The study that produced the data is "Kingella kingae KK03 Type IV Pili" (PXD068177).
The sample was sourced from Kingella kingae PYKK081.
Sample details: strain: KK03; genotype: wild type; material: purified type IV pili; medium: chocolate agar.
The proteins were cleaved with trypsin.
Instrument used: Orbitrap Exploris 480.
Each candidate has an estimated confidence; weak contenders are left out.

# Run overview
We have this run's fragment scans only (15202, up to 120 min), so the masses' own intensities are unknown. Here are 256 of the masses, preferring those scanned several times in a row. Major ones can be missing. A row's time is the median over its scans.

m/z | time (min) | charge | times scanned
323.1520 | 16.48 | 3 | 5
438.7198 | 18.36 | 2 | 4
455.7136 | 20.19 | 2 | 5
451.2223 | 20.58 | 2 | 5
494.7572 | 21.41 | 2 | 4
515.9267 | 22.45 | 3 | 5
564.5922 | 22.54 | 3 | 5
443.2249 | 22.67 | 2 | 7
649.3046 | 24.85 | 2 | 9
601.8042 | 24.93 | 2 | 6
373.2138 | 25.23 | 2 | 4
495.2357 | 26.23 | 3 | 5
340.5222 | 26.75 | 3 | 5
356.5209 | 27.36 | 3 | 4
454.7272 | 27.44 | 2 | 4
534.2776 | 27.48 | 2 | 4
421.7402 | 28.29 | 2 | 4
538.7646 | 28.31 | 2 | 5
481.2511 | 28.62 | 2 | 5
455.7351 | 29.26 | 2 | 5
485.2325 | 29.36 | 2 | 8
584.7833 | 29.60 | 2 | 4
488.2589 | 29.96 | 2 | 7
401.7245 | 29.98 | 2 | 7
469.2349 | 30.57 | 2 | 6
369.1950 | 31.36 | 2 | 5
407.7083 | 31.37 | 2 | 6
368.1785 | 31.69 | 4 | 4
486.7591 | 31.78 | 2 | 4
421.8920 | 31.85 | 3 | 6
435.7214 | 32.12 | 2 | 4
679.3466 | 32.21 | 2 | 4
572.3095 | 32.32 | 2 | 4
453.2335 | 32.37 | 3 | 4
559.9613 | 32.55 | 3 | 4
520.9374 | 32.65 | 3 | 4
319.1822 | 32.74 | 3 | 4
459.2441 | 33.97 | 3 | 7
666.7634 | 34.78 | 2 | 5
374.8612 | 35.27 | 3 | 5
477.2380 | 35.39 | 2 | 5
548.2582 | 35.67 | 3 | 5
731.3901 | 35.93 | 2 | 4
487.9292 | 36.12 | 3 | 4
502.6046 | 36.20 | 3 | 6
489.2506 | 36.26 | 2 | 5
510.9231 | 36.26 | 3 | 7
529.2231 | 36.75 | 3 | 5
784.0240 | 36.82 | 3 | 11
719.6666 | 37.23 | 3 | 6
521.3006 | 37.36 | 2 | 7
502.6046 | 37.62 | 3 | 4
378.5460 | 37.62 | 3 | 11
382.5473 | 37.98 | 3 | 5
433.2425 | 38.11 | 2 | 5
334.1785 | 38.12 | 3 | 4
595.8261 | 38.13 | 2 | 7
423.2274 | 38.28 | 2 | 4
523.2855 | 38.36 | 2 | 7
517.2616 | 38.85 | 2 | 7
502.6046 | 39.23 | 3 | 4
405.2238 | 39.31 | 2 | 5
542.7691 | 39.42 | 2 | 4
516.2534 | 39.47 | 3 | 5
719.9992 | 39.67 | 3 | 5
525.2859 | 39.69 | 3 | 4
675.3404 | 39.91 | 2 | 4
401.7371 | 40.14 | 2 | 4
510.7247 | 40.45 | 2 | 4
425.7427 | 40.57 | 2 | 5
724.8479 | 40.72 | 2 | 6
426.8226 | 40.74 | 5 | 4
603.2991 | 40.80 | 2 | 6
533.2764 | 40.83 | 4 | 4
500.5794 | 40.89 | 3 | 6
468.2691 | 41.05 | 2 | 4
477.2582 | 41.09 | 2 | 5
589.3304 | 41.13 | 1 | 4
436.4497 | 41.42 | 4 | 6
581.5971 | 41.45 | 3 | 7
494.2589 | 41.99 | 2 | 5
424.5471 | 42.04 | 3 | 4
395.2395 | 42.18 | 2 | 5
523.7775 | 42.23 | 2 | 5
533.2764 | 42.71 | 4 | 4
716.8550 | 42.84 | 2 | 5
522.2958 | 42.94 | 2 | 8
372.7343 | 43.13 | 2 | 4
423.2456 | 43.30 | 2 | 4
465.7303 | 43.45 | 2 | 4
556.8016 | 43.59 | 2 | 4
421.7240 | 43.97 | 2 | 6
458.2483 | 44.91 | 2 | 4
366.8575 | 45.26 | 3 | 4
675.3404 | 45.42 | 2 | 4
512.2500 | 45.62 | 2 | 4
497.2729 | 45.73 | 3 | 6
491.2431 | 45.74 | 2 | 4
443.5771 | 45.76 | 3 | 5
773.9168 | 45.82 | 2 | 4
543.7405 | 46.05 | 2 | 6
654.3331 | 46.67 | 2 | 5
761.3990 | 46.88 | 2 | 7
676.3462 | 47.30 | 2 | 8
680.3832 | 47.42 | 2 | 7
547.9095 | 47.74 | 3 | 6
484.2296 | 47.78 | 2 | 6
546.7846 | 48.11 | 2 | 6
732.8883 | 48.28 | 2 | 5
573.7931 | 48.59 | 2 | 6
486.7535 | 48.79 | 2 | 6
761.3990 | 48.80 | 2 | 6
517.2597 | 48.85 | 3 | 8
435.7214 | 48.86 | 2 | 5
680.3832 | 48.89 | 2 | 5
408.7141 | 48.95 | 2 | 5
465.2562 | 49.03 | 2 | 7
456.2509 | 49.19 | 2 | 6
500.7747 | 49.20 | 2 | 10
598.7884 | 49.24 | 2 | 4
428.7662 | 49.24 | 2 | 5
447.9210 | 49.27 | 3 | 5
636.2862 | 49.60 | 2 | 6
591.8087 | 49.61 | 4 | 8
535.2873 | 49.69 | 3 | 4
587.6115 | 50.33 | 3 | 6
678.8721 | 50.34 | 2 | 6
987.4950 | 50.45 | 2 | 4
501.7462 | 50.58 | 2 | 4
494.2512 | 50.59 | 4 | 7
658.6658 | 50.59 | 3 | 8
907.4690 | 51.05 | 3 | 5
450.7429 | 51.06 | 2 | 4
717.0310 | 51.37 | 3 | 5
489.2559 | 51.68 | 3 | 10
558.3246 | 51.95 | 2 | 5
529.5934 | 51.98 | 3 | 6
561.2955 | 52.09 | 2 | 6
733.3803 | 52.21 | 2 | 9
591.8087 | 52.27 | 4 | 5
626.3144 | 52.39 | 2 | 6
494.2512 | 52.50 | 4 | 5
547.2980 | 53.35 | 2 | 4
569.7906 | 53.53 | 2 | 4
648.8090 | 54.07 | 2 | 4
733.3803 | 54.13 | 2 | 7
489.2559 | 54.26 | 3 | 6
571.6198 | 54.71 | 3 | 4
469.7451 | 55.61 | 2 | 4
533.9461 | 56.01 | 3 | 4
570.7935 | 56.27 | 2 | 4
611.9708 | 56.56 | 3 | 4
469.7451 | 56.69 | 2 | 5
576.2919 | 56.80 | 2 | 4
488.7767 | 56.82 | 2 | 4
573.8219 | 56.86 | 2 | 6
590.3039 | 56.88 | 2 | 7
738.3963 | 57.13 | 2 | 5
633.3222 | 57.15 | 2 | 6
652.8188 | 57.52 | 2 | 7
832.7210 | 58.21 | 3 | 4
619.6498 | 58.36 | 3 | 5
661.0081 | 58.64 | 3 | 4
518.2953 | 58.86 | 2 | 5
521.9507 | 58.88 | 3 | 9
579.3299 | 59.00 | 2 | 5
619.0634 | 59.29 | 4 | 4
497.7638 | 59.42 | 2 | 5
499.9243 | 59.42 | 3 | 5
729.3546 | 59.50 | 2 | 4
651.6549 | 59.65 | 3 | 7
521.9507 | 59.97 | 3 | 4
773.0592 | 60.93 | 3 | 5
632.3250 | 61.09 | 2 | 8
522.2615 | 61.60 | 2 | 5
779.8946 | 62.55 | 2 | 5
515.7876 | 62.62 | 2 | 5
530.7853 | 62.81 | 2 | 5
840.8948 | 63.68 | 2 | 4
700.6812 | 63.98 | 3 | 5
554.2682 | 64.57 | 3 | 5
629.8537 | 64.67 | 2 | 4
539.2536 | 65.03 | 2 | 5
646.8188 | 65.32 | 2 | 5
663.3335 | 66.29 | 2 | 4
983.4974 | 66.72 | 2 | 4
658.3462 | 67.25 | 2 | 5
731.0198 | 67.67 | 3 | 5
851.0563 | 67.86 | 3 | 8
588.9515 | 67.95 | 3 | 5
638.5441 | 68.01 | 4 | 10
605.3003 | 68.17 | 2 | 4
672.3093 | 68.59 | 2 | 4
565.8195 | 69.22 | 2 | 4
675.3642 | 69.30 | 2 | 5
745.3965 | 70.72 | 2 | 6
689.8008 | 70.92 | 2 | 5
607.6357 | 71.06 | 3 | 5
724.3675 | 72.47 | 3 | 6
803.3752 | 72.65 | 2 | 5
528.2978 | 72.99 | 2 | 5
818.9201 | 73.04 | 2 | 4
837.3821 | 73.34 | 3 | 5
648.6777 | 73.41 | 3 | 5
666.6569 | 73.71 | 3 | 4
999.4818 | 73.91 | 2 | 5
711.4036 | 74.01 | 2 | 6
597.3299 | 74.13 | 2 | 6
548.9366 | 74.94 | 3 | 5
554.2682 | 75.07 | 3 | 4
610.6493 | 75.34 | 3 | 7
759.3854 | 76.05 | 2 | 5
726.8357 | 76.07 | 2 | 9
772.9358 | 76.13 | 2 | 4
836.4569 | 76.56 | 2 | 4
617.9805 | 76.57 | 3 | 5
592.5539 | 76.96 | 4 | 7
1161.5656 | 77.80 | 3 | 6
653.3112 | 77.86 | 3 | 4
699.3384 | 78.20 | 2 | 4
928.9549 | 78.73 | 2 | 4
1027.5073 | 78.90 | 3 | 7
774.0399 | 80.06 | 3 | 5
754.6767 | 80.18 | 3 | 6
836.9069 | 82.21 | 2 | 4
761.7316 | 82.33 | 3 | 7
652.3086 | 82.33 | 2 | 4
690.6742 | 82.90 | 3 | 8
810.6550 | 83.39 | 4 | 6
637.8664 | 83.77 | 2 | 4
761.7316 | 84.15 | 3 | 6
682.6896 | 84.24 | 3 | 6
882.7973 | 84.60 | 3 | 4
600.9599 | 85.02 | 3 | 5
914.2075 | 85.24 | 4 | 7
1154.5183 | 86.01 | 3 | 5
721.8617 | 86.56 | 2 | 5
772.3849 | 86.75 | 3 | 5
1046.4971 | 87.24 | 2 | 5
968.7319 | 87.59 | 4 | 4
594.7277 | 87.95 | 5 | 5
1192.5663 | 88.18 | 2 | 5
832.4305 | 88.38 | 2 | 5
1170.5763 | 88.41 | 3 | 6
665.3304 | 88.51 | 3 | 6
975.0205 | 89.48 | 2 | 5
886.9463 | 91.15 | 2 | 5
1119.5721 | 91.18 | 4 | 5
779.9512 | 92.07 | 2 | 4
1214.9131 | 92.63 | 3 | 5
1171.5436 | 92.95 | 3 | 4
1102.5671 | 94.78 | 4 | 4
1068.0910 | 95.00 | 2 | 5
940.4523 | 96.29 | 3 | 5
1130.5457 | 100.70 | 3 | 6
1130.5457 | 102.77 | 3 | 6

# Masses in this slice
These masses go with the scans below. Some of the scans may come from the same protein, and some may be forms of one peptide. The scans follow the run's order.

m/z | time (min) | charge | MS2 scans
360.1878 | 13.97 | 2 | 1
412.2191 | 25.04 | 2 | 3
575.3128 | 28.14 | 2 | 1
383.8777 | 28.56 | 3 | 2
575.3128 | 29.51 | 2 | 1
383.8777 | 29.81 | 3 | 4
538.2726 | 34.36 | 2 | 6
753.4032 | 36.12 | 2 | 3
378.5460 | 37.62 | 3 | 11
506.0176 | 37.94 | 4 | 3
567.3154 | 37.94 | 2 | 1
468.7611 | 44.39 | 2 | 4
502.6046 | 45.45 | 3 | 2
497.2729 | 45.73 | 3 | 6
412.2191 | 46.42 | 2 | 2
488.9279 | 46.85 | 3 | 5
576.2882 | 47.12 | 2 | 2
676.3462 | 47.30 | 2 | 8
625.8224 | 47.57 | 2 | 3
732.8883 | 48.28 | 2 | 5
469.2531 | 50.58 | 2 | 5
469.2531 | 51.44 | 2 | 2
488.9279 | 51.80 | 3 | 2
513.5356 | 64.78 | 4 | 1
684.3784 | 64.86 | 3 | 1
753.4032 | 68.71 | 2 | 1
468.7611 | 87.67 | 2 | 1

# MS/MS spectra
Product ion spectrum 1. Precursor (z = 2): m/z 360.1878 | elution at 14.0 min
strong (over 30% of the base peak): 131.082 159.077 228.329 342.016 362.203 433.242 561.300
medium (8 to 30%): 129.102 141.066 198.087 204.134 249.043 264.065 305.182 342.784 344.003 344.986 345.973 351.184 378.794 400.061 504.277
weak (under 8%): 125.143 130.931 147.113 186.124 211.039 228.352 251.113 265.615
Matched peaks:
m/z 147.113: y1
m/z 204.134: y2
m/z 305.182: y3
m/z 362.203: y4
m/z 433.242: y5
m/z 504.277: y6
m/z 561.300: y7
m/z 159.077: b2
m/z 129.102: y1-H2O
m/z 186.124: y2-H2O
m/z 141.066: b2-H2O
m/z 198.087: b3-H2O
m/z 131.082: a2
m/z 351.184: precursor-H2O^2+
Assignment: GTGAAGTGK, 99%

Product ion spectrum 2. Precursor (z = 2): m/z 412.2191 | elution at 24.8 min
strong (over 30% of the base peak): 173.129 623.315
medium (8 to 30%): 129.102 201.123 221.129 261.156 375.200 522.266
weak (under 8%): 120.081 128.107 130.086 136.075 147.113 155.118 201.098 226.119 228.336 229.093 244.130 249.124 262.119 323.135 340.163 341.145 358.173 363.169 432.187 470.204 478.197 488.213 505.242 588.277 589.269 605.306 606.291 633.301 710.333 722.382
Matched peaks:
m/z 147.113: y1
m/z 261.156: y2
m/z 375.200: y3
m/z 522.266: y4
m/z 623.315: y5
m/z 722.382: y6
m/z 201.123: b2
m/z 129.102: y1-H2O
m/z 130.086: y1-NH3
m/z 244.130: y2-NH3
m/z 358.173: y3-NH3
m/z 505.242: y4-NH3
m/z 605.306: y5-H2O
m/z 606.291: y5-NH3
m/z 173.129: a2
m/z 201.098: internal NN-CO
m/z 221.129: internal TF-CO
m/z 229.093: internal NN
m/z 249.124: internal TF
m/z 262.119: internal FN
m/z 363.169: internal TFN
m/z 120.081: imm F
Assignment: TVTFNNK, 99%

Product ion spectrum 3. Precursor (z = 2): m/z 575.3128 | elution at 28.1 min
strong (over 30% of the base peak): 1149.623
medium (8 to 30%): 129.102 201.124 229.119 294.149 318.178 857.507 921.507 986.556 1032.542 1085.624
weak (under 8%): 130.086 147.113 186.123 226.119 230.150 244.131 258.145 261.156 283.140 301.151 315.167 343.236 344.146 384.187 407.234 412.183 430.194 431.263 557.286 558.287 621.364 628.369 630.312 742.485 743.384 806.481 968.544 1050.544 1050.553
Matched peaks:
m/z 147.113: y1
m/z 294.149: y2
m/z 407.234: y3
m/z 621.364: y5
m/z 806.481: y7
m/z 921.507: y8
m/z 1050.553: y9
m/z 229.119: b2
m/z 344.146: b3
m/z 630.312: b6
m/z 129.102: y1-H2O
m/z 130.086: y1-NH3
m/z 230.150: y2-CH4SO
m/z 343.236: y3-CH4SO
m/z 742.485: y7-CH4SO
m/z 857.507: y8-CH4SO
m/z 986.556: y9-CH4SO
m/z 1032.542: y9-H2O
m/z 201.124: a2
m/z 1149.623: precursor
m/z 301.151: internal DGK
m/z 430.194: internal EDGK
Assignment: VEDGKTLIM(ox)K, 99%

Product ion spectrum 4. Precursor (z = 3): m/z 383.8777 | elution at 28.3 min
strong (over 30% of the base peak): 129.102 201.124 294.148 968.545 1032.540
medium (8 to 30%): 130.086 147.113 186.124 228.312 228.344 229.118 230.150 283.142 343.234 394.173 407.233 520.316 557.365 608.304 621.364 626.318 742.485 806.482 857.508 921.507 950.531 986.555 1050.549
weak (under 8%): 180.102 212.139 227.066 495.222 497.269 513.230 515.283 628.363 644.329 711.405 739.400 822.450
Same neutral mass as scan 3, at another charge and at about the same time. Shared peaks include scan 3's b2, y1, y2, y3, y5, y7, y8 and y9.
Matched peaks:
m/z 147.113: y1
m/z 294.148: y2
m/z 407.233: y3
m/z 520.316: y4
m/z 621.364: y5
m/z 806.482: y7
m/z 921.507: y8
m/z 1050.549: y9
m/z 229.118: b2
m/z 129.102: y1-H2O
m/z 130.086: y1-NH3
m/z 230.150: y2-CH4SO
m/z 343.234: y3-CH4SO
m/z 557.365: y5-CH4SO
m/z 742.485: y7-CH4SO
m/z 857.508: y8-CH4SO
m/z 986.555: y9-CH4SO
m/z 1032.540: y9-H2O
m/z 201.124: a2
m/z 186.124: internal GK
Assignment: VEDGKTLIM(ox)K, 99%

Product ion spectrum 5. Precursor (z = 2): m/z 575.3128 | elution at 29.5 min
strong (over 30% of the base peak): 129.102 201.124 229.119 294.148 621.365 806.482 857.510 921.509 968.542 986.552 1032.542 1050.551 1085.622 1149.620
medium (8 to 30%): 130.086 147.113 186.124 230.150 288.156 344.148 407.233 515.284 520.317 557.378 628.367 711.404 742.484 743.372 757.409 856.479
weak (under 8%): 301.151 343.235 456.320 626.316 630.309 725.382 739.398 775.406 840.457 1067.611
The same precursor as scan 3. Recurring here: scan 3's b6, y1, y2, y3, y5, y7, y8 and y9.
Matched peaks:
m/z 147.113: y1
m/z 294.148: y2
m/z 407.233: y3
m/z 520.317: y4
m/z 621.365: y5
m/z 806.482: y7
m/z 921.509: y8
m/z 1050.551: y9
m/z 229.119: b2
m/z 344.148: b3
m/z 630.309: b6
m/z 856.479: b8
m/z 129.102: y1-H2O
m/z 130.086: y1-NH3
m/z 230.150: y2-CH4SO
m/z 343.235: y3-CH4SO
m/z 456.320: y4-CH4SO
m/z 742.484: y7-CH4SO
m/z 857.510: y8-CH4SO
m/z 986.552: y9-CH4SO
m/z 1032.542: y9-H2O
m/z 725.382: b7-H2O
m/z 201.124: a2
m/z 1149.620: precursor
m/z 186.124: internal GK
m/z 301.151: internal DGK
Assignment: VEDGKTLIM(ox)K, 99%

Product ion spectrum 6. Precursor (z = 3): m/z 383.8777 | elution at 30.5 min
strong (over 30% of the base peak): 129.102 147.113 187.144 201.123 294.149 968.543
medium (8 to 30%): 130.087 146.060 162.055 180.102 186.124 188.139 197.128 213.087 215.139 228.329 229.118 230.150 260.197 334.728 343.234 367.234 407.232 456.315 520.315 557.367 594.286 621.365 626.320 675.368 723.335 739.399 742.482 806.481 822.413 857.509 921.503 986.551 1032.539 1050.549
Same precursor as scan 4, but 2 min later. Recurring here: scan 4's y1, y2, y3, y4, y5, y7, y8 and y9.
Matched peaks:
m/z 147.113: y1
m/z 294.149: y2
m/z 407.232: y3
m/z 520.315: y4
m/z 621.365: y5
m/z 806.481: y7
m/z 921.503: y8
m/z 1050.549: y9
m/z 229.118: b2
m/z 129.102: y1-H2O
m/z 130.087: y1-NH3
m/z 230.150: y2-CH4SO
m/z 343.234: y3-CH4SO
m/z 456.315: y4-CH4SO
m/z 557.367: y5-CH4SO
m/z 742.482: y7-CH4SO
m/z 857.509: y8-CH4SO
m/z 986.551: y9-CH4SO
m/z 1032.539: y9-H2O
m/z 201.123: a2
Assignment: VEDGKTLIM(ox)K, 99%

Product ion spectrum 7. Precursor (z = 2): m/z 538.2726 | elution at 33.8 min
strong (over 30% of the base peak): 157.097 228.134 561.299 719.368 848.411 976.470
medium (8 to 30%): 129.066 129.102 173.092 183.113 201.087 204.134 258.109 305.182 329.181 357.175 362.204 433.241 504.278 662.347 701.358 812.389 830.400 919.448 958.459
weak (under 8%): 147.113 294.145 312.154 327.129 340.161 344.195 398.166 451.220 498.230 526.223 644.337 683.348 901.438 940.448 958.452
Against scan 1, this peptide measures about 356.17 Da heavier. Shared peaks include that scan's y1, y2, y3, y4, y5, y6 and y7.
Matched peaks:
m/z 147.113: y1
m/z 204.134: y2
m/z 305.182: y3
m/z 362.204: y4
m/z 433.241: y5
m/z 504.278: y6
m/z 561.299: y7
m/z 662.347: y8
m/z 719.368: y9
m/z 848.411: y10
m/z 919.448: y11
m/z 976.470: y12
m/z 157.097: b2
m/z 228.134: b3
m/z 357.175: b4
m/z 344.195: y4-H2O
m/z 644.337: y8-H2O
m/z 701.358: y9-H2O
m/z 830.400: y10-H2O
m/z 901.438: y11-H2O
m/z 451.220: y11-H2O^2+
m/z 958.459: y12-H2O
m/z 129.102: a2
m/z 329.181: a4
m/z 129.066: internal GA
m/z 173.092: internal AE-CO
m/z 201.087: internal AE
m/z 258.109: internal GAE
Assignment: VGAEGTGAAGTGK, 99%

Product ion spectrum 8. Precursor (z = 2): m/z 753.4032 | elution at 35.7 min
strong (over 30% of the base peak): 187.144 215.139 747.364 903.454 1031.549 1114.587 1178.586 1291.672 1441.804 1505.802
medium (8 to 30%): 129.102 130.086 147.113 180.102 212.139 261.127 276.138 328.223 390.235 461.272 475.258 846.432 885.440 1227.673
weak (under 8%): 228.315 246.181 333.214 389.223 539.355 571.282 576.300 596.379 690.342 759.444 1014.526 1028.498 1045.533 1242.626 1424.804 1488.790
Matched peaks:
m/z 147.113: y1
m/z 246.181: y2
m/z 333.214: y3
m/z 390.235: y4
m/z 461.272: y5
m/z 576.300: y6
m/z 690.342: y7
m/z 747.364: y8
m/z 846.432: y9
m/z 903.454: y10
m/z 1031.549: y11
m/z 1178.586: y12
m/z 1291.672: y13
m/z 215.139: b2
m/z 328.223: b3
m/z 475.258: b4
m/z 759.444: b7
m/z 1045.533: b10
m/z 129.102: y1-H2O
m/z 130.086: y1-NH3
m/z 885.440: y10-H2O
m/z 1014.526: y11-NH3
m/z 1114.587: y12-CH4SO
m/z 1227.673: y13-CH4SO
m/z 539.355: b5-CH4SO
m/z 596.379: b6-CH4SO
m/z 1242.626: b13-H2O
m/z 187.144: a2
m/z 1505.802: precursor
m/z 261.127: internal IM(ox)
m/z 276.138: internal M(ox)K
m/z 389.223: internal IM(ox)K
Assignment: TLIM(ox)KGVGNDAGSVK, 99%

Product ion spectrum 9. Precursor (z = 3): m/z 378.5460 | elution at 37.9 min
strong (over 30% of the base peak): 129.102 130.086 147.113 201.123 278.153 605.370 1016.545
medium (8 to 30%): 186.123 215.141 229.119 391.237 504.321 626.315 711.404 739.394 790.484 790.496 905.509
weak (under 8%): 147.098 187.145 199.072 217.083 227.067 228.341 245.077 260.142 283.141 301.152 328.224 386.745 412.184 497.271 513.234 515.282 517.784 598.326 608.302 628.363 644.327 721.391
Against scan 3, this peptide measures about 15.99 Da lighter. Recurring here: that scan's b2 and y1. Shifted by that mass: scan 3's y2 to 278.153, y3 to 391.237, y5 to 605.370, y7 to 790.484, y8 to 905.509.
Matched peaks:
m/z 147.113: y1
m/z 278.153: y2
m/z 391.237: y3
m/z 504.321: y4
m/z 605.370: y5
m/z 790.484: y7
m/z 905.509: y8
m/z 517.784: y9^2+
m/z 229.119: b2
m/z 129.102: y1-H2O
m/z 130.086: y1-NH3
m/z 260.142: y2-H2O
m/z 386.745: y7-H2O^2+
m/z 1016.545: y9-H2O
m/z 201.123: a2
m/z 186.123: internal GK
m/z 217.083: internal ED-CO
m/z 227.067: internal ED-H2O
m/z 245.077: internal ED
m/z 301.152: internal DGK
m/z 328.224: internal TLI
Assignment: VEDGKTLIMK, 99%

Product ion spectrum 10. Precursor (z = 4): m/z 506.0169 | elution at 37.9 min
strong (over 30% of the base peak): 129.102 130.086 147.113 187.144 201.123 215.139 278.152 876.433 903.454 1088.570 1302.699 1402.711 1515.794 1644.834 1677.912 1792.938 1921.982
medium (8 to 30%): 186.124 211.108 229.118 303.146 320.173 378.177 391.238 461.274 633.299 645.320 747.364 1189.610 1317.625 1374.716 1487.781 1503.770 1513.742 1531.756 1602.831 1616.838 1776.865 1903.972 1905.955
Matched peaks:
m/z 147.113: y1
m/z 461.274: y5
m/z 747.364: y8
m/z 903.454: y10
m/z 229.118: b2
m/z 129.102: y1-H2O
m/z 130.086: y1-NH3
m/z 211.108: b2-H2O
m/z 201.123: a2
Assignment: VEDGKTLIMKGVGNDAGSVK with an M+3 precursor, 85% or VEDGKTLIMKGVGN(deam)DAGSVK with an M+2 precursor, 5%

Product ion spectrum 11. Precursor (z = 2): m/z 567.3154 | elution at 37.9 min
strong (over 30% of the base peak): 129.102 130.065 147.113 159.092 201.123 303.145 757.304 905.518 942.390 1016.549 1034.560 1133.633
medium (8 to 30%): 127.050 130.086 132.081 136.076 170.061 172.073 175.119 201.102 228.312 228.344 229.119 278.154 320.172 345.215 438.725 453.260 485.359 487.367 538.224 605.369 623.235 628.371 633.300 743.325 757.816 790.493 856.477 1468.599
Same neutral mass as scan 9, in a different charge state and at about the same time. Shared peaks include that scan's b2, y1, y2, y5, y7 and y8.
Matched peaks:
m/z 147.113: y1
m/z 278.154: y2
m/z 605.369: y5
m/z 790.493: y7
m/z 905.518: y8
m/z 453.260: y8^2+
m/z 1034.560: y9
m/z 229.119: b2
m/z 856.477: b8
m/z 129.102: y1-H2O
m/z 130.086: y1-NH3
m/z 1016.549: y9-H2O
m/z 201.123: a2
m/z 1133.633: precursor
Assignment: VEDGKTLIMK, 99%

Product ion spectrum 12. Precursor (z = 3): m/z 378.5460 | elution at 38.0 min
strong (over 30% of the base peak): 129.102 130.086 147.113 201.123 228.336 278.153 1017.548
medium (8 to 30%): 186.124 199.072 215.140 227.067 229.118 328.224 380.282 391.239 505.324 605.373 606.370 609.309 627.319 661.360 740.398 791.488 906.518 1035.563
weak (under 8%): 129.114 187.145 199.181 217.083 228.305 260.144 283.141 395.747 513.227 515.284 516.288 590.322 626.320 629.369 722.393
The same precursor as scan 9 and at about the same time. Shared peaks include that scan's b2, y1, y2, y3 and y5.
Matched peaks:
m/z 147.113: y1
m/z 278.153: y2
m/z 391.239: y3
m/z 605.373: y5
m/z 395.747: y7^2+
m/z 229.118: b2
m/z 129.102: y1-H2O
m/z 130.086: y1-NH3
m/z 260.144: y2-H2O
m/z 201.123: a2
m/z 186.124: internal GK
m/z 187.145: internal TL-CO
m/z 215.140: internal TL
m/z 328.224: internal TLI
Assignment: VEDGKTLIMK, 99%

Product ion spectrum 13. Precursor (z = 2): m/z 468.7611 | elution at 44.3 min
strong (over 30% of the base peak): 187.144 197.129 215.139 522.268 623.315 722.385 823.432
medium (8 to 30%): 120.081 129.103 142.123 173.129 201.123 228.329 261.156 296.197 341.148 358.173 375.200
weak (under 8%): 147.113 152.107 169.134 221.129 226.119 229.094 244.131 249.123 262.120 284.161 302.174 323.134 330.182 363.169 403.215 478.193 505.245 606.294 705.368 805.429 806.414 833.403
Relative to scan 2, the neutral mass is about 113.08 Da heavier. Shared peaks include that scan's y1, y2, y3, y4, y5 and y6.
Matched peaks:
m/z 147.113: y1
m/z 261.156: y2
m/z 375.200: y3
m/z 522.268: y4
m/z 623.315: y5
m/z 722.385: y6
m/z 823.432: y7
m/z 215.139: b2
m/z 129.103: y1-H2O
m/z 244.131: y2-NH3
m/z 358.173: y3-NH3
m/z 505.245: y4-NH3
m/z 606.294: y5-NH3
m/z 805.429: y7-H2O
m/z 806.414: y7-NH3
m/z 403.215: y7-H2O^2+
m/z 197.129: b2-H2O
m/z 296.197: b3-H2O
m/z 187.144: a2
m/z 173.129: internal TV-CO
m/z 201.123: internal TV
m/z 221.129: internal TF-CO
m/z 229.094: internal NN
m/z 249.123: internal TF
m/z 262.120: internal FN
m/z 284.161: internal TVT-H2O
m/z 302.174: internal TVT
m/z 363.169: internal TFN
m/z 120.081: imm F
Assignment: ITVTFNNK, 99%

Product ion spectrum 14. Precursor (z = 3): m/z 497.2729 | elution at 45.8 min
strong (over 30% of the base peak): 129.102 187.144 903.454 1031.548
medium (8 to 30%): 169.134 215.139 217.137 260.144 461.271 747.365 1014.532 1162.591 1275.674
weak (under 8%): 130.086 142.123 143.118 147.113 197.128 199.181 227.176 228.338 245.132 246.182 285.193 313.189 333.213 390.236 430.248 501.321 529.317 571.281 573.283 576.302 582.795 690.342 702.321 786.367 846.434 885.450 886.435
Against scan 8, this peptide measures about 15.99 Da lighter. Shared peaks include that scan's y4, y5, y6, y7, y8, y9, y10 and y11. Moved by the same mass: scan 8's y12 to 1162.591, y13 to 1275.674.
Matched peaks:
m/z 147.113: y1
m/z 246.182: y2
m/z 333.213: y3
m/z 390.236: y4
m/z 461.271: y5
m/z 576.302: y6
m/z 690.342: y7
m/z 747.365: y8
m/z 846.434: y9
m/z 903.454: y10
m/z 1031.548: y11
m/z 1162.591: y12
m/z 1275.674: y13
m/z 215.139: b2
m/z 129.102: y1-H2O
m/z 130.086: y1-NH3
m/z 885.450: y10-H2O
m/z 886.435: y10-NH3
m/z 1014.532: y11-NH3
m/z 573.283: y12-NH3^2+
m/z 197.128: b2-H2O
m/z 187.144: a2
m/z 199.181: internal LI-CO
m/z 217.137: internal IM-CO
m/z 227.176: internal LI
m/z 245.132: internal IM
m/z 260.144: internal MK
m/z 285.193: internal KGV
m/z 430.248: internal IMKG
Assignment: TLIMKGVGNDAGSVK, 99%

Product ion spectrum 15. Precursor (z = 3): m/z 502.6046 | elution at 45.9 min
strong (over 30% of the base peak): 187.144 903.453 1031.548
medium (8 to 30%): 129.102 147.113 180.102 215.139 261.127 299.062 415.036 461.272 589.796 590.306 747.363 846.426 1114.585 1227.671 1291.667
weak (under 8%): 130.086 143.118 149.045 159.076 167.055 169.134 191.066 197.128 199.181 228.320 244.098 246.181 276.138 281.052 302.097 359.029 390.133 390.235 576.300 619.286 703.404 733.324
The same neutral mass as scan 8, in a different charge state, but 10 min later. The peaks in common include that scan's y4, y5, y6, y8, y9, y10, y11 and y13.
Matched peaks:
m/z 147.113: y1
m/z 246.181: y2
m/z 390.235: y4
m/z 461.272: y5
m/z 576.300: y6
m/z 747.363: y8
m/z 846.426: y9
m/z 903.453: y10
m/z 1031.548: y11
m/z 589.796: y12^2+
m/z 1291.667: y13
m/z 215.139: b2
m/z 129.102: y1-H2O
m/z 130.086: y1-NH3
m/z 1114.585: y12-CH4SO
m/z 1227.671: y13-CH4SO
m/z 197.128: b2-H2O
m/z 187.144: a2
m/z 261.127: internal IM(ox)
m/z 276.138: internal M(ox)K
Assignment: TLIM(ox)KGVGNDAGSVK, 99%

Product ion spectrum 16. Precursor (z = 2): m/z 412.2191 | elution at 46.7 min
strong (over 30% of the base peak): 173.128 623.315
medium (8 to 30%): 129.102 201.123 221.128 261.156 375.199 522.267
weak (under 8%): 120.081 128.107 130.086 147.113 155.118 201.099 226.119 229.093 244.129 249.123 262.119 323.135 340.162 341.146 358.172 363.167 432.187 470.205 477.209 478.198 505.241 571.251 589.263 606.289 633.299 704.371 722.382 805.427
Same precursor as scan 2, but 22 min later. Shared peaks include that scan's b2, y1, y2, y3, y4, y5 and y6.
Matched peaks:
m/z 147.113: y1
m/z 261.156: y2
m/z 375.199: y3
m/z 522.267: y4
m/z 623.315: y5
m/z 722.382: y6
m/z 201.123: b2
m/z 129.102: y1-H2O
m/z 130.086: y1-NH3
m/z 244.129: y2-NH3
m/z 358.172: y3-NH3
m/z 505.241: y4-NH3
m/z 606.289: y5-NH3
m/z 704.371: y6-H2O
m/z 173.128: a2
m/z 201.099: internal NN-CO
m/z 221.128: internal TF-CO
m/z 229.093: internal NN
m/z 249.123: internal TF
m/z 262.119: internal FN
m/z 363.167: internal TFN
m/z 477.209: internal TFNN
m/z 120.081: imm F
Assignment: TVTFNNK, 99%

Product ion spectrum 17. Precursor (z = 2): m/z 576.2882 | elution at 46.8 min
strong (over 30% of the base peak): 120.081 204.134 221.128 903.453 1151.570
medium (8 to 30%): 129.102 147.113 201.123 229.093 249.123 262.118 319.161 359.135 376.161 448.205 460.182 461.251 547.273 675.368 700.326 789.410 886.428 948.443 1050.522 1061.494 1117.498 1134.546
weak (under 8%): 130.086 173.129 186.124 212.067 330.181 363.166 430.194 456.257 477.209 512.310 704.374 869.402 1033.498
Matched peaks:
m/z 147.113: y1
m/z 204.134: y2
m/z 319.161: y3
m/z 448.205: y4
m/z 547.273: y5
m/z 675.368: y6
m/z 789.410: y7
m/z 903.453: y8
m/z 1050.522: y9
m/z 249.123: b2
m/z 363.166: b3
m/z 477.209: b4
m/z 704.374: b6
m/z 948.443: b8
m/z 129.102: y1-H2O
m/z 130.086: y1-NH3
m/z 186.124: y2-H2O
m/z 430.194: y4-H2O
m/z 886.428: y8-NH3
m/z 1033.498: y9-NH3
m/z 460.182: b4-NH3
m/z 221.128: a2
m/z 1151.570: precursor
m/z 229.093: internal NN
m/z 262.118: internal FN
m/z 376.161: internal FNN
m/z 456.257: internal NNKV
m/z 120.081: imm F
Assignment: TFNNKVEDGK, 99%

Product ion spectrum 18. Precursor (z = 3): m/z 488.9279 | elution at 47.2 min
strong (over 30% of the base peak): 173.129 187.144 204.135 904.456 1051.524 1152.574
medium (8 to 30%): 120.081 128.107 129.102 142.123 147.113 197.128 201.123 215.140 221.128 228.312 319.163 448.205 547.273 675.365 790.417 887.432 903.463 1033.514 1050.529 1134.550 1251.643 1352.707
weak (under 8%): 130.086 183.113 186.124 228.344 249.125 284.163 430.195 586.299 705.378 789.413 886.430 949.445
Against scan 17, the neutral mass is about 313.20 Da heavier. The peaks in common include that scan's y2, y3, y4, y5, y6, y7, y8 and y9. Shifted by that mass: that scan's b4 to 790.417 (b7 here).
Matched peaks:
m/z 147.113: y1
m/z 204.135: y2
m/z 319.163: y3
m/z 448.205: y4
m/z 547.273: y5
m/z 675.365: y6
m/z 789.413: y7
m/z 903.463: y8
m/z 1050.529: y9
m/z 215.140: b2
m/z 790.417: b7
m/z 129.102: y1-H2O
m/z 130.086: y1-NH3
m/z 186.124: y2-H2O
m/z 430.195: y4-H2O
m/z 886.430: y8-NH3
m/z 1134.550: y10-NH3
m/z 197.128: b2-H2O
m/z 187.144: a2
m/z 173.129: internal TV-CO
m/z 183.113: internal TV-H2O
m/z 201.123: internal TV
m/z 221.128: internal TF-CO
m/z 249.125: internal TF
m/z 120.081: imm F
Assignment: ITVTFNNKVEDGK, 99%

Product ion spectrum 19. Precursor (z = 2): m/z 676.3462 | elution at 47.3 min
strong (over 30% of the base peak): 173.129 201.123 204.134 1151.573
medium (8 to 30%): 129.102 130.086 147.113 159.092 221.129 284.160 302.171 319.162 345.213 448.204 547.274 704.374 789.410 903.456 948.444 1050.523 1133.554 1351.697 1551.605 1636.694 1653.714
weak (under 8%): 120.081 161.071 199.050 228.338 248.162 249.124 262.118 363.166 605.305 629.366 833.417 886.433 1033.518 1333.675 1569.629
Relative to scan 18, the neutral mass is about 113.08 Da lighter. Shared peaks include that scan's y1, y2, y3, y4, y5, y7, y8 and y9.
Matched peaks:
m/z 147.113: y1
m/z 204.134: y2
m/z 319.162: y3
m/z 448.204: y4
m/z 547.274: y5
m/z 789.410: y7
m/z 903.456: y8
m/z 1050.523: y9
m/z 1151.573: y10
m/z 201.123: b2
m/z 302.171: b3
m/z 129.102: y1-H2O
m/z 130.086: y1-NH3
m/z 886.433: y8-NH3
m/z 1133.554: y10-H2O
m/z 284.160: b3-H2O
m/z 173.129: a2
m/z 221.129: internal TF-CO
m/z 249.124: internal TF
m/z 262.118: internal FN
m/z 363.166: internal TFN
m/z 120.081: imm F
Assignment: TVTFNNKVEDGK, 99%

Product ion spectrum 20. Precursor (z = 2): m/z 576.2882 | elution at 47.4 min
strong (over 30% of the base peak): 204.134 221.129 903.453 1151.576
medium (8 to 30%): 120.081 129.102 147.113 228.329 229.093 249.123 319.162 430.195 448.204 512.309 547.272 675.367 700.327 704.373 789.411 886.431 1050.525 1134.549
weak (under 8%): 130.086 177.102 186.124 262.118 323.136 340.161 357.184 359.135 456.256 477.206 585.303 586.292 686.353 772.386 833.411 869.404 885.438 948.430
Same precursor as scan 17. Recurring here: that scan's y2, y3, y4, y5, y6, y7, y8 and y9.
Matched peaks:
m/z 147.113: y1
m/z 204.134: y2
m/z 319.162: y3
m/z 448.204: y4
m/z 547.272: y5
m/z 675.367: y6
m/z 789.411: y7
m/z 903.453: y8
m/z 1050.525: y9
m/z 249.123: b2
m/z 477.206: b4
m/z 704.373: b6
m/z 833.411: b7
m/z 129.102: y1-H2O
m/z 130.086: y1-NH3
m/z 186.124: y2-H2O
m/z 430.195: y4-H2O
m/z 772.386: y7-NH3
m/z 885.438: y8-H2O
m/z 886.431: y8-NH3
m/z 221.129: a2
m/z 1151.576: precursor
m/z 229.093: internal NN
m/z 262.118: internal FN
m/z 456.256: internal NNKV
m/z 120.081: imm F
Assignment: TFNNKVEDGK, 99%

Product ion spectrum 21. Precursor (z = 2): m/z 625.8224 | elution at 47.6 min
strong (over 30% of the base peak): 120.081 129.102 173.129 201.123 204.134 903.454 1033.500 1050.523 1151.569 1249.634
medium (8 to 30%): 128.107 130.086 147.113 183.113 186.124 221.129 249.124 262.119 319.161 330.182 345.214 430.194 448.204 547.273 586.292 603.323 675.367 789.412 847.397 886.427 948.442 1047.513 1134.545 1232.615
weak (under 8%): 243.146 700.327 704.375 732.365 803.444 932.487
Against scan 17, the neutral mass is about 99.07 Da heavier. The peaks in common include scan 17's y2, y3, y4, y5, y6, y7, y8 and y9. Moved by the same mass: that scan's b6 to 803.444 (b7 here), b8 to 1047.513 (b9 here).
Matched peaks:
m/z 147.113: y1
m/z 204.134: y2
m/z 319.161: y3
m/z 448.204: y4
m/z 547.273: y5
m/z 675.367: y6
m/z 789.412: y7
m/z 903.454: y8
m/z 1050.523: y9
m/z 1151.569: y10
m/z 201.123: b2
m/z 704.375: b6
m/z 803.444: b7
m/z 932.487: b8
m/z 1047.513: b9
m/z 129.102: y1-H2O
m/z 130.086: y1-NH3
m/z 186.124: y2-H2O
m/z 430.194: y4-H2O
m/z 886.427: y8-NH3
m/z 1033.500: y9-NH3
m/z 1134.545: y10-NH3
m/z 183.113: b2-H2O
m/z 330.182: b3-H2O
m/z 173.129: a2
m/z 221.129: internal TF-CO
m/z 243.146: internal NK
m/z 249.124: internal TF
m/z 262.119: internal FN
m/z 120.081: imm F
Assignment: VTFNNKVEDGK, 99%

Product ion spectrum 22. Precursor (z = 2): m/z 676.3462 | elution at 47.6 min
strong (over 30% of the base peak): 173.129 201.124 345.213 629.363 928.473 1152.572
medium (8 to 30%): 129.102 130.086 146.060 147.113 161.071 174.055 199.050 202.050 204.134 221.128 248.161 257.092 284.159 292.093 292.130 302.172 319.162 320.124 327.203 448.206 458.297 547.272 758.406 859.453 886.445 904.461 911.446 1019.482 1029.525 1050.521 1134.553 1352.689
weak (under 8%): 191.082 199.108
The same precursor as scan 19 and at about the same time. The peaks in common include scan 19's b2, b3, y1, y2, y3, y4, y5 and y9.
Matched peaks:
m/z 147.113: y1
m/z 204.134: y2
m/z 319.162: y3
m/z 448.206: y4
m/z 547.272: y5
m/z 1050.521: y9
m/z 201.124: b2
m/z 302.172: b3
m/z 129.102: y1-H2O
m/z 130.086: y1-NH3
m/z 1134.553: y10-NH3
m/z 284.159: b3-H2O
m/z 173.129: a2
Assignment: TVTFNNKVEDGK, 99%

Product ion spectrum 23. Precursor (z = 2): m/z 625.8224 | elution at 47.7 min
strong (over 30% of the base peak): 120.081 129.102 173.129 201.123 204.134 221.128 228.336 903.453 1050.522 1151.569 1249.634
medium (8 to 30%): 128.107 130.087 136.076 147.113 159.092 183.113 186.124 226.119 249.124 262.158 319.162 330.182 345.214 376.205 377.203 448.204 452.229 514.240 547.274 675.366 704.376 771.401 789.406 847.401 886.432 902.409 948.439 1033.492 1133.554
Same precursor as scan 21 and at about the same time. Shared peaks include that scan's y3, y4, y5, y6, y7, y8, y9 and y10.
Matched peaks:
m/z 147.113: y1
m/z 204.134: y2
m/z 319.162: y3
m/z 448.204: y4
m/z 547.274: y5
m/z 675.366: y6
m/z 789.406: y7
m/z 903.453: y8
m/z 452.229: y8^2+
m/z 1050.522: y9
m/z 1151.569: y10
m/z 201.123: b2
m/z 704.376: b6
m/z 129.102: y1-H2O
m/z 130.087: y1-NH3
m/z 186.124: y2-H2O
m/z 771.401: y7-H2O
m/z 886.432: y8-NH3
m/z 1033.492: y9-NH3
m/z 1133.554: y10-H2O
m/z 183.113: b2-H2O
m/z 330.182: b3-H2O
m/z 173.129: a2
m/z 221.128: internal TF-CO
m/z 249.124: internal TF
m/z 120.081: imm F
Assignment: VTFNNKVEDGK, 99%

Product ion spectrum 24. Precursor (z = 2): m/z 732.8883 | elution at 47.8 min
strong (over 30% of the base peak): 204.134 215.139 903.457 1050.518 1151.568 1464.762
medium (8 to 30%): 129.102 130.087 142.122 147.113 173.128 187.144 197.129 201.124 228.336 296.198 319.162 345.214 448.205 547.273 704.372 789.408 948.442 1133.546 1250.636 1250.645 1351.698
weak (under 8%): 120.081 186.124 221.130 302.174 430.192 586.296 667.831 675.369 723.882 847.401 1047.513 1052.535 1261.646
Same neutral mass as scan 18, at another charge. Shared peaks include scan 18's y2, y3, y4, y5, y6, y7, y8 and y9.
Matched peaks:
m/z 147.113: y1
m/z 204.134: y2
m/z 319.162: y3
m/z 448.205: y4
m/z 547.273: y5
m/z 675.369: y6
m/z 789.408: y7
m/z 903.457: y8
m/z 1050.518: y9
m/z 1151.568: y10
m/z 1250.636: y11
m/z 1351.698: y12
m/z 215.139: b2
m/z 1261.646: b11
m/z 129.102: y1-H2O
m/z 130.087: y1-NH3
m/z 186.124: y2-H2O
m/z 430.192: y4-H2O
m/z 667.831: y12-NH3^2+
m/z 197.129: b2-H2O
m/z 296.198: b3-H2O
m/z 187.144: a2
m/z 723.882: precursor-H2O^2+
m/z 173.128: internal TV-CO
m/z 201.124: internal TV
m/z 302.174: internal TVT
m/z 120.081: imm F
Assignment: ITVTFNNKVEDGK, 99%

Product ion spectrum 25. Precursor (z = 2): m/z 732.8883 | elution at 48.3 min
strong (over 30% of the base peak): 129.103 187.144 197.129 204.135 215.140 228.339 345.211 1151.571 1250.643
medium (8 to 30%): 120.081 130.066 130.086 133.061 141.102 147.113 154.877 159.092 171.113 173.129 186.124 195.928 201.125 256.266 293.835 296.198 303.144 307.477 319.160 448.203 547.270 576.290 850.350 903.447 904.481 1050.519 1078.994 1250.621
Same precursor as scan 24. Shared peaks include that scan's y2, y3, y4, y5, y8, y9, y10 and y11.
Matched peaks:
m/z 147.113: y1
m/z 204.135: y2
m/z 319.160: y3
m/z 448.203: y4
m/z 547.270: y5
m/z 903.447: y8
m/z 1050.519: y9
m/z 1151.571: y10
m/z 576.290: y10^2+
m/z 1250.643: y11
m/z 215.140: b2
m/z 129.103: y1-H2O
m/z 130.086: y1-NH3
m/z 186.124: y2-H2O
m/z 197.129: b2-H2O
m/z 296.198: b3-H2O
m/z 187.144: a2
m/z 173.129: internal TV-CO
m/z 201.125: internal TV
m/z 120.081: imm F
Assignment: ITVTFNNKVEDGK, 99%

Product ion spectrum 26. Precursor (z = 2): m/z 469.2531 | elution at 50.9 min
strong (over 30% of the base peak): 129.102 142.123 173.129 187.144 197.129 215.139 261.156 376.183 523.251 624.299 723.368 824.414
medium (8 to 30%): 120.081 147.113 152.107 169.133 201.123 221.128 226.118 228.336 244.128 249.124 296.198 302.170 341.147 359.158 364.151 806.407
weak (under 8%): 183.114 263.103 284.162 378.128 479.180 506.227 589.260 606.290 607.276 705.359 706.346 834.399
Matched peaks:
m/z 147.113: y1
m/z 376.183: y3
m/z 523.251: y4
m/z 624.299: y5
m/z 723.368: y6
m/z 824.414: y7
m/z 215.139: b2
m/z 129.102: y1-H2O
m/z 244.128: y2-H2O
m/z 359.158: y3-NH3
m/z 506.227: y4-NH3
m/z 606.290: y5-H2O
m/z 607.276: y5-NH3
m/z 705.359: y6-H2O
m/z 706.346: y6-NH3
m/z 806.407: y7-H2O
m/z 197.129: b2-H2O
m/z 296.198: b3-H2O
m/z 187.144: a2
m/z 173.129: internal TV-CO
m/z 183.114: internal TV-H2O
m/z 201.123: internal TV
m/z 221.128: internal TF-CO
m/z 249.124: internal TF
m/z 284.162: internal TVT-H2O
m/z 302.170: internal TVT
m/z 120.081: imm F
Assignment: ITVTFNDK, 98%

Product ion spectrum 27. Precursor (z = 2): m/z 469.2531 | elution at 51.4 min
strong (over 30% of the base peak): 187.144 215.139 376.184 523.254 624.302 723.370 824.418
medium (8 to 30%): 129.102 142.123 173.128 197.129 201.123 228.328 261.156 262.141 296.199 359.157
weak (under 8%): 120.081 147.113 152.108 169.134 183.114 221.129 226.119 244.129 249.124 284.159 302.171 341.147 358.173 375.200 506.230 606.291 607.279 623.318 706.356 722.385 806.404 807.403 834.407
Same precursor as scan 26. Recurring here: scan 26's b2, y1, y3, y4, y5, y6 and y7.
Matched peaks:
m/z 147.113: y1
m/z 262.141: y2
m/z 376.184: y3
m/z 523.254: y4
m/z 624.302: y5
m/z 723.370: y6
m/z 824.418: y7
m/z 215.139: b2
m/z 129.102: y1-H2O
m/z 244.129: y2-H2O
m/z 358.173: y3-H2O
m/z 359.157: y3-NH3
m/z 506.230: y4-NH3
m/z 606.291: y5-H2O
m/z 607.279: y5-NH3
m/z 806.404: y7-H2O
m/z 197.129: b2-H2O
m/z 296.199: b3-H2O
m/z 187.144: a2
m/z 173.128: internal TV-CO
m/z 183.114: internal TV-H2O
m/z 201.123: internal TV
m/z 221.129: internal TF-CO
m/z 249.124: internal TF
m/z 284.159: internal TVT-H2O
m/z 302.171: internal TVT
m/z 120.081: imm F
Assignment: ITVTFNDK, 99%

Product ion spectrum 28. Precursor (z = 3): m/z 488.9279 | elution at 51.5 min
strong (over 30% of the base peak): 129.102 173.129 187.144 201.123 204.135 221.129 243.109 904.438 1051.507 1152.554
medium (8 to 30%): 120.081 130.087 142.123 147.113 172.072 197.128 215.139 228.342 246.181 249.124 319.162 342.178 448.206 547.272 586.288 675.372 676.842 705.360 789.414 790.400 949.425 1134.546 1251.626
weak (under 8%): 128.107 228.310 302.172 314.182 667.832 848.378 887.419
The same precursor as scan 18, but 4 min later. Recurring here: that scan's b2, y1, y2, y3, y4, y5, y6 and y7.
Matched peaks:
m/z 147.113: y1
m/z 204.135: y2
m/z 319.162: y3
m/z 448.206: y4
m/z 547.272: y5
m/z 675.372: y6
m/z 789.414: y7
m/z 215.139: b2
m/z 129.102: y1-H2O
m/z 130.087: y1-NH3
m/z 1134.546: y10-NH3
m/z 667.832: y12-NH3^2+
m/z 197.128: b2-H2O
m/z 187.144: a2
m/z 302.172: internal TVT
m/z 120.081: imm F
Assignment: ITVTFNNKVEDGK, 99%

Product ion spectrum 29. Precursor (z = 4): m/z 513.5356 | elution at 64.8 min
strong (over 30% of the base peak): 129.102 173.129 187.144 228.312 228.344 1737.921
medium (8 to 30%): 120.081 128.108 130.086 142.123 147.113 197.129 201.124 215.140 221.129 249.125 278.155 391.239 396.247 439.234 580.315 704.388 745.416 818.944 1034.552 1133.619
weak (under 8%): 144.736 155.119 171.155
Compared with scan 24, the neutral mass is about 586.35 Da heavier. Recurring here: that scan's b2 and y1. Moved by the same mass: that scan's y4 to 1034.552 (y9 here), y5 to 1133.619 (y10 here), y10 to 1737.921 (y15 here).
Matched peaks:
m/z 147.113: y1
m/z 278.155: y2
m/z 391.239: y3
m/z 1034.552: y9
m/z 1133.619: y10
m/z 745.416: y13^2+
m/z 818.944: y14^2+
m/z 1737.921: y15
m/z 215.140: b2
m/z 129.102: y1-H2O
m/z 130.086: y1-NH3
m/z 197.129: b2-H2O
m/z 187.144: a2
m/z 173.129: internal TV-CO
m/z 201.124: internal TV
m/z 221.129: internal TF-CO
m/z 249.125: internal TF
m/z 120.081: imm F
Assignment: ITVTFNNKVEDGKTLIMK, 99%

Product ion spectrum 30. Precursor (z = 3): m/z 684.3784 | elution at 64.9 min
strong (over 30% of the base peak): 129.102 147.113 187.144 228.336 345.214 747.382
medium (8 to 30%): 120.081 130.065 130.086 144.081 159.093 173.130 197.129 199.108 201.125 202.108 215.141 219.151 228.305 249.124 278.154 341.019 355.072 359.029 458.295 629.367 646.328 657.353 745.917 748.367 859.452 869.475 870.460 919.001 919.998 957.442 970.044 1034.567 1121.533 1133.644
The same neutral mass as scan 29, at another charge and at about the same time. Shared peaks include that scan's b2, y1, y2, y9 and y10.
Matched peaks:
m/z 147.113: y1
m/z 278.154: y2
m/z 1034.567: y9
m/z 1133.644: y10
m/z 869.475: y15^2+
m/z 919.001: y16^2+
m/z 215.141: b2
m/z 129.102: y1-H2O
m/z 130.086: y1-NH3
m/z 197.129: b2-H2O
m/z 187.144: a2
m/z 120.081: imm F
Assignment: ITVTFNNKVEDGKTLIMK, 90%

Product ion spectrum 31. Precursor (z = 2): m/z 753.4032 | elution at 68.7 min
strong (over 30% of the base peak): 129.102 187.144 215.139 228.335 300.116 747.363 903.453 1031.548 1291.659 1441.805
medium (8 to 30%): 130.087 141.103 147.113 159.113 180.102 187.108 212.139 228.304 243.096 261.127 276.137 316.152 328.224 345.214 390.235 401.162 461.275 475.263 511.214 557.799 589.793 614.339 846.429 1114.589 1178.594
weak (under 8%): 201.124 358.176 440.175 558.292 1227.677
The same precursor as scan 8, but 33 min later. The peaks in common include that scan's y4, y5, y8, y9, y10, y11, y12 and y13.
Matched peaks:
m/z 147.113: y1
m/z 390.235: y4
m/z 461.275: y5
m/z 747.363: y8
m/z 846.429: y9
m/z 903.453: y10
m/z 1031.548: y11
m/z 1178.594: y12
m/z 589.793: y12^2+
m/z 1291.659: y13
m/z 215.139: b2
m/z 328.224: b3
m/z 475.263: b4
m/z 129.102: y1-H2O
m/z 130.087: y1-NH3
m/z 558.292: y6-H2O
m/z 1114.589: y12-CH4SO
m/z 557.799: y12-CH4SO^2+
m/z 1227.677: y13-CH4SO
m/z 187.144: a2
m/z 159.113: internal SV-CO
m/z 187.108: internal SV
m/z 261.127: internal IM(ox)
m/z 276.137: internal M(ox)K
Assignment: TLIM(ox)KGVGNDAGSVK, 99%

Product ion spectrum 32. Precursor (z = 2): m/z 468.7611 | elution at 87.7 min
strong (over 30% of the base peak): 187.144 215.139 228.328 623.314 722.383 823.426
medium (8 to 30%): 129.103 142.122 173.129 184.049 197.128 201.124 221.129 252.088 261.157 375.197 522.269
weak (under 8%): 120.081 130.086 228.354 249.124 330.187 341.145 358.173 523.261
Same precursor as scan 13, but 43 min later. Shared peaks include scan 13's b2, y2, y3, y4, y5, y6 and y7.
Matched peaks:
m/z 261.157: y2
m/z 375.197: y3
m/z 522.269: y4
m/z 623.314: y5
m/z 722.383: y6
m/z 823.426: y7
m/z 215.139: b2
m/z 129.103: y1-H2O
m/z 130.086: y1-NH3
m/z 358.173: y3-NH3
m/z 197.128: b2-H2O
m/z 187.144: a2
m/z 173.129: internal TV-CO
m/z 201.124: internal TV
m/z 221.129: internal TF-CO
m/z 249.124: internal TF
m/z 120.081: imm F
Assignment: ITVTFNNK, 99%

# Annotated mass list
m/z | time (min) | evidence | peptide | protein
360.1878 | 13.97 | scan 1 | GTGAAGTGK | pilA1
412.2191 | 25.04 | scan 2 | TVTFNNK | pilA1
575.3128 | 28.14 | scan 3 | VEDGKTLIM(ox)K | pilA1
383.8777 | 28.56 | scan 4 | VEDGKTLIM(ox)K | pilA1
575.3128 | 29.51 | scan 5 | VEDGKTLIM(ox)K | pilA1
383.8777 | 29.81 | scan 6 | VEDGKTLIM(ox)K | pilA1
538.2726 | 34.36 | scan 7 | VGAEGTGAAGTGK | pilA1
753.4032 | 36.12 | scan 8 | TLIM(ox)KGVGNDAGSVK | pilA1
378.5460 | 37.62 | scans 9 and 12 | VEDGKTLIMK | pilA1
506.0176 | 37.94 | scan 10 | VEDGKTLIMKGVGNDAGSVK with an M+3 precursor | pilA1
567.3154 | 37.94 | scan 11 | VEDGKTLIMK | pilA1
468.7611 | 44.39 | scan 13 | ITVTFNNK | pilA1
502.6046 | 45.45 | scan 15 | TLIM(ox)KGVGNDAGSVK | pilA1
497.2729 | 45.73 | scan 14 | TLIMKGVGNDAGSVK | pilA1
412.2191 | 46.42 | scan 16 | TVTFNNK | pilA1
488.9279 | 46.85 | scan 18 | ITVTFNNKVEDGK | pilA1
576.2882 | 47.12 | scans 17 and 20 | TFNNKVEDGK | pilA1
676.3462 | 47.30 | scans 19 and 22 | TVTFNNKVEDGK | pilA1
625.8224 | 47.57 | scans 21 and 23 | VTFNNKVEDGK | pilA1
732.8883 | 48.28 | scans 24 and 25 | ITVTFNNKVEDGK | pilA1
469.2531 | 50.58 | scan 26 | ITVTFNDK | pilA1 (or a close relative)
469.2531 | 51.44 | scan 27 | ITVTFNDK | pilA1 (or a close relative)
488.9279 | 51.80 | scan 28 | ITVTFNNKVEDGK | pilA1
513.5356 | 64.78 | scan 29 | ITVTFNNKVEDGKTLIMK | pilA1
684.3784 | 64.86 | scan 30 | ITVTFNNKVEDGKTLIMK | pilA1
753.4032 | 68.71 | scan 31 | TLIM(ox)KGVGNDAGSVK | pilA1
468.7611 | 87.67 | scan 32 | ITVTFNNK | pilA1

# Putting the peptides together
- Scans 1, 2, 3, 4, 5, 6, 7, 8, 9, 10, 11, 12, 13, 14, 15, 16, 17, 18, 19, 20, 21, 22, 23, 24, 25, 26, 27, 28, 29, 30, 31 and 32: 13 peptides of PilA1 (pilA1, B6SE73). These scans cover residues 89-129 of its 156 residues. 1 of the peptides could also come from a close relative.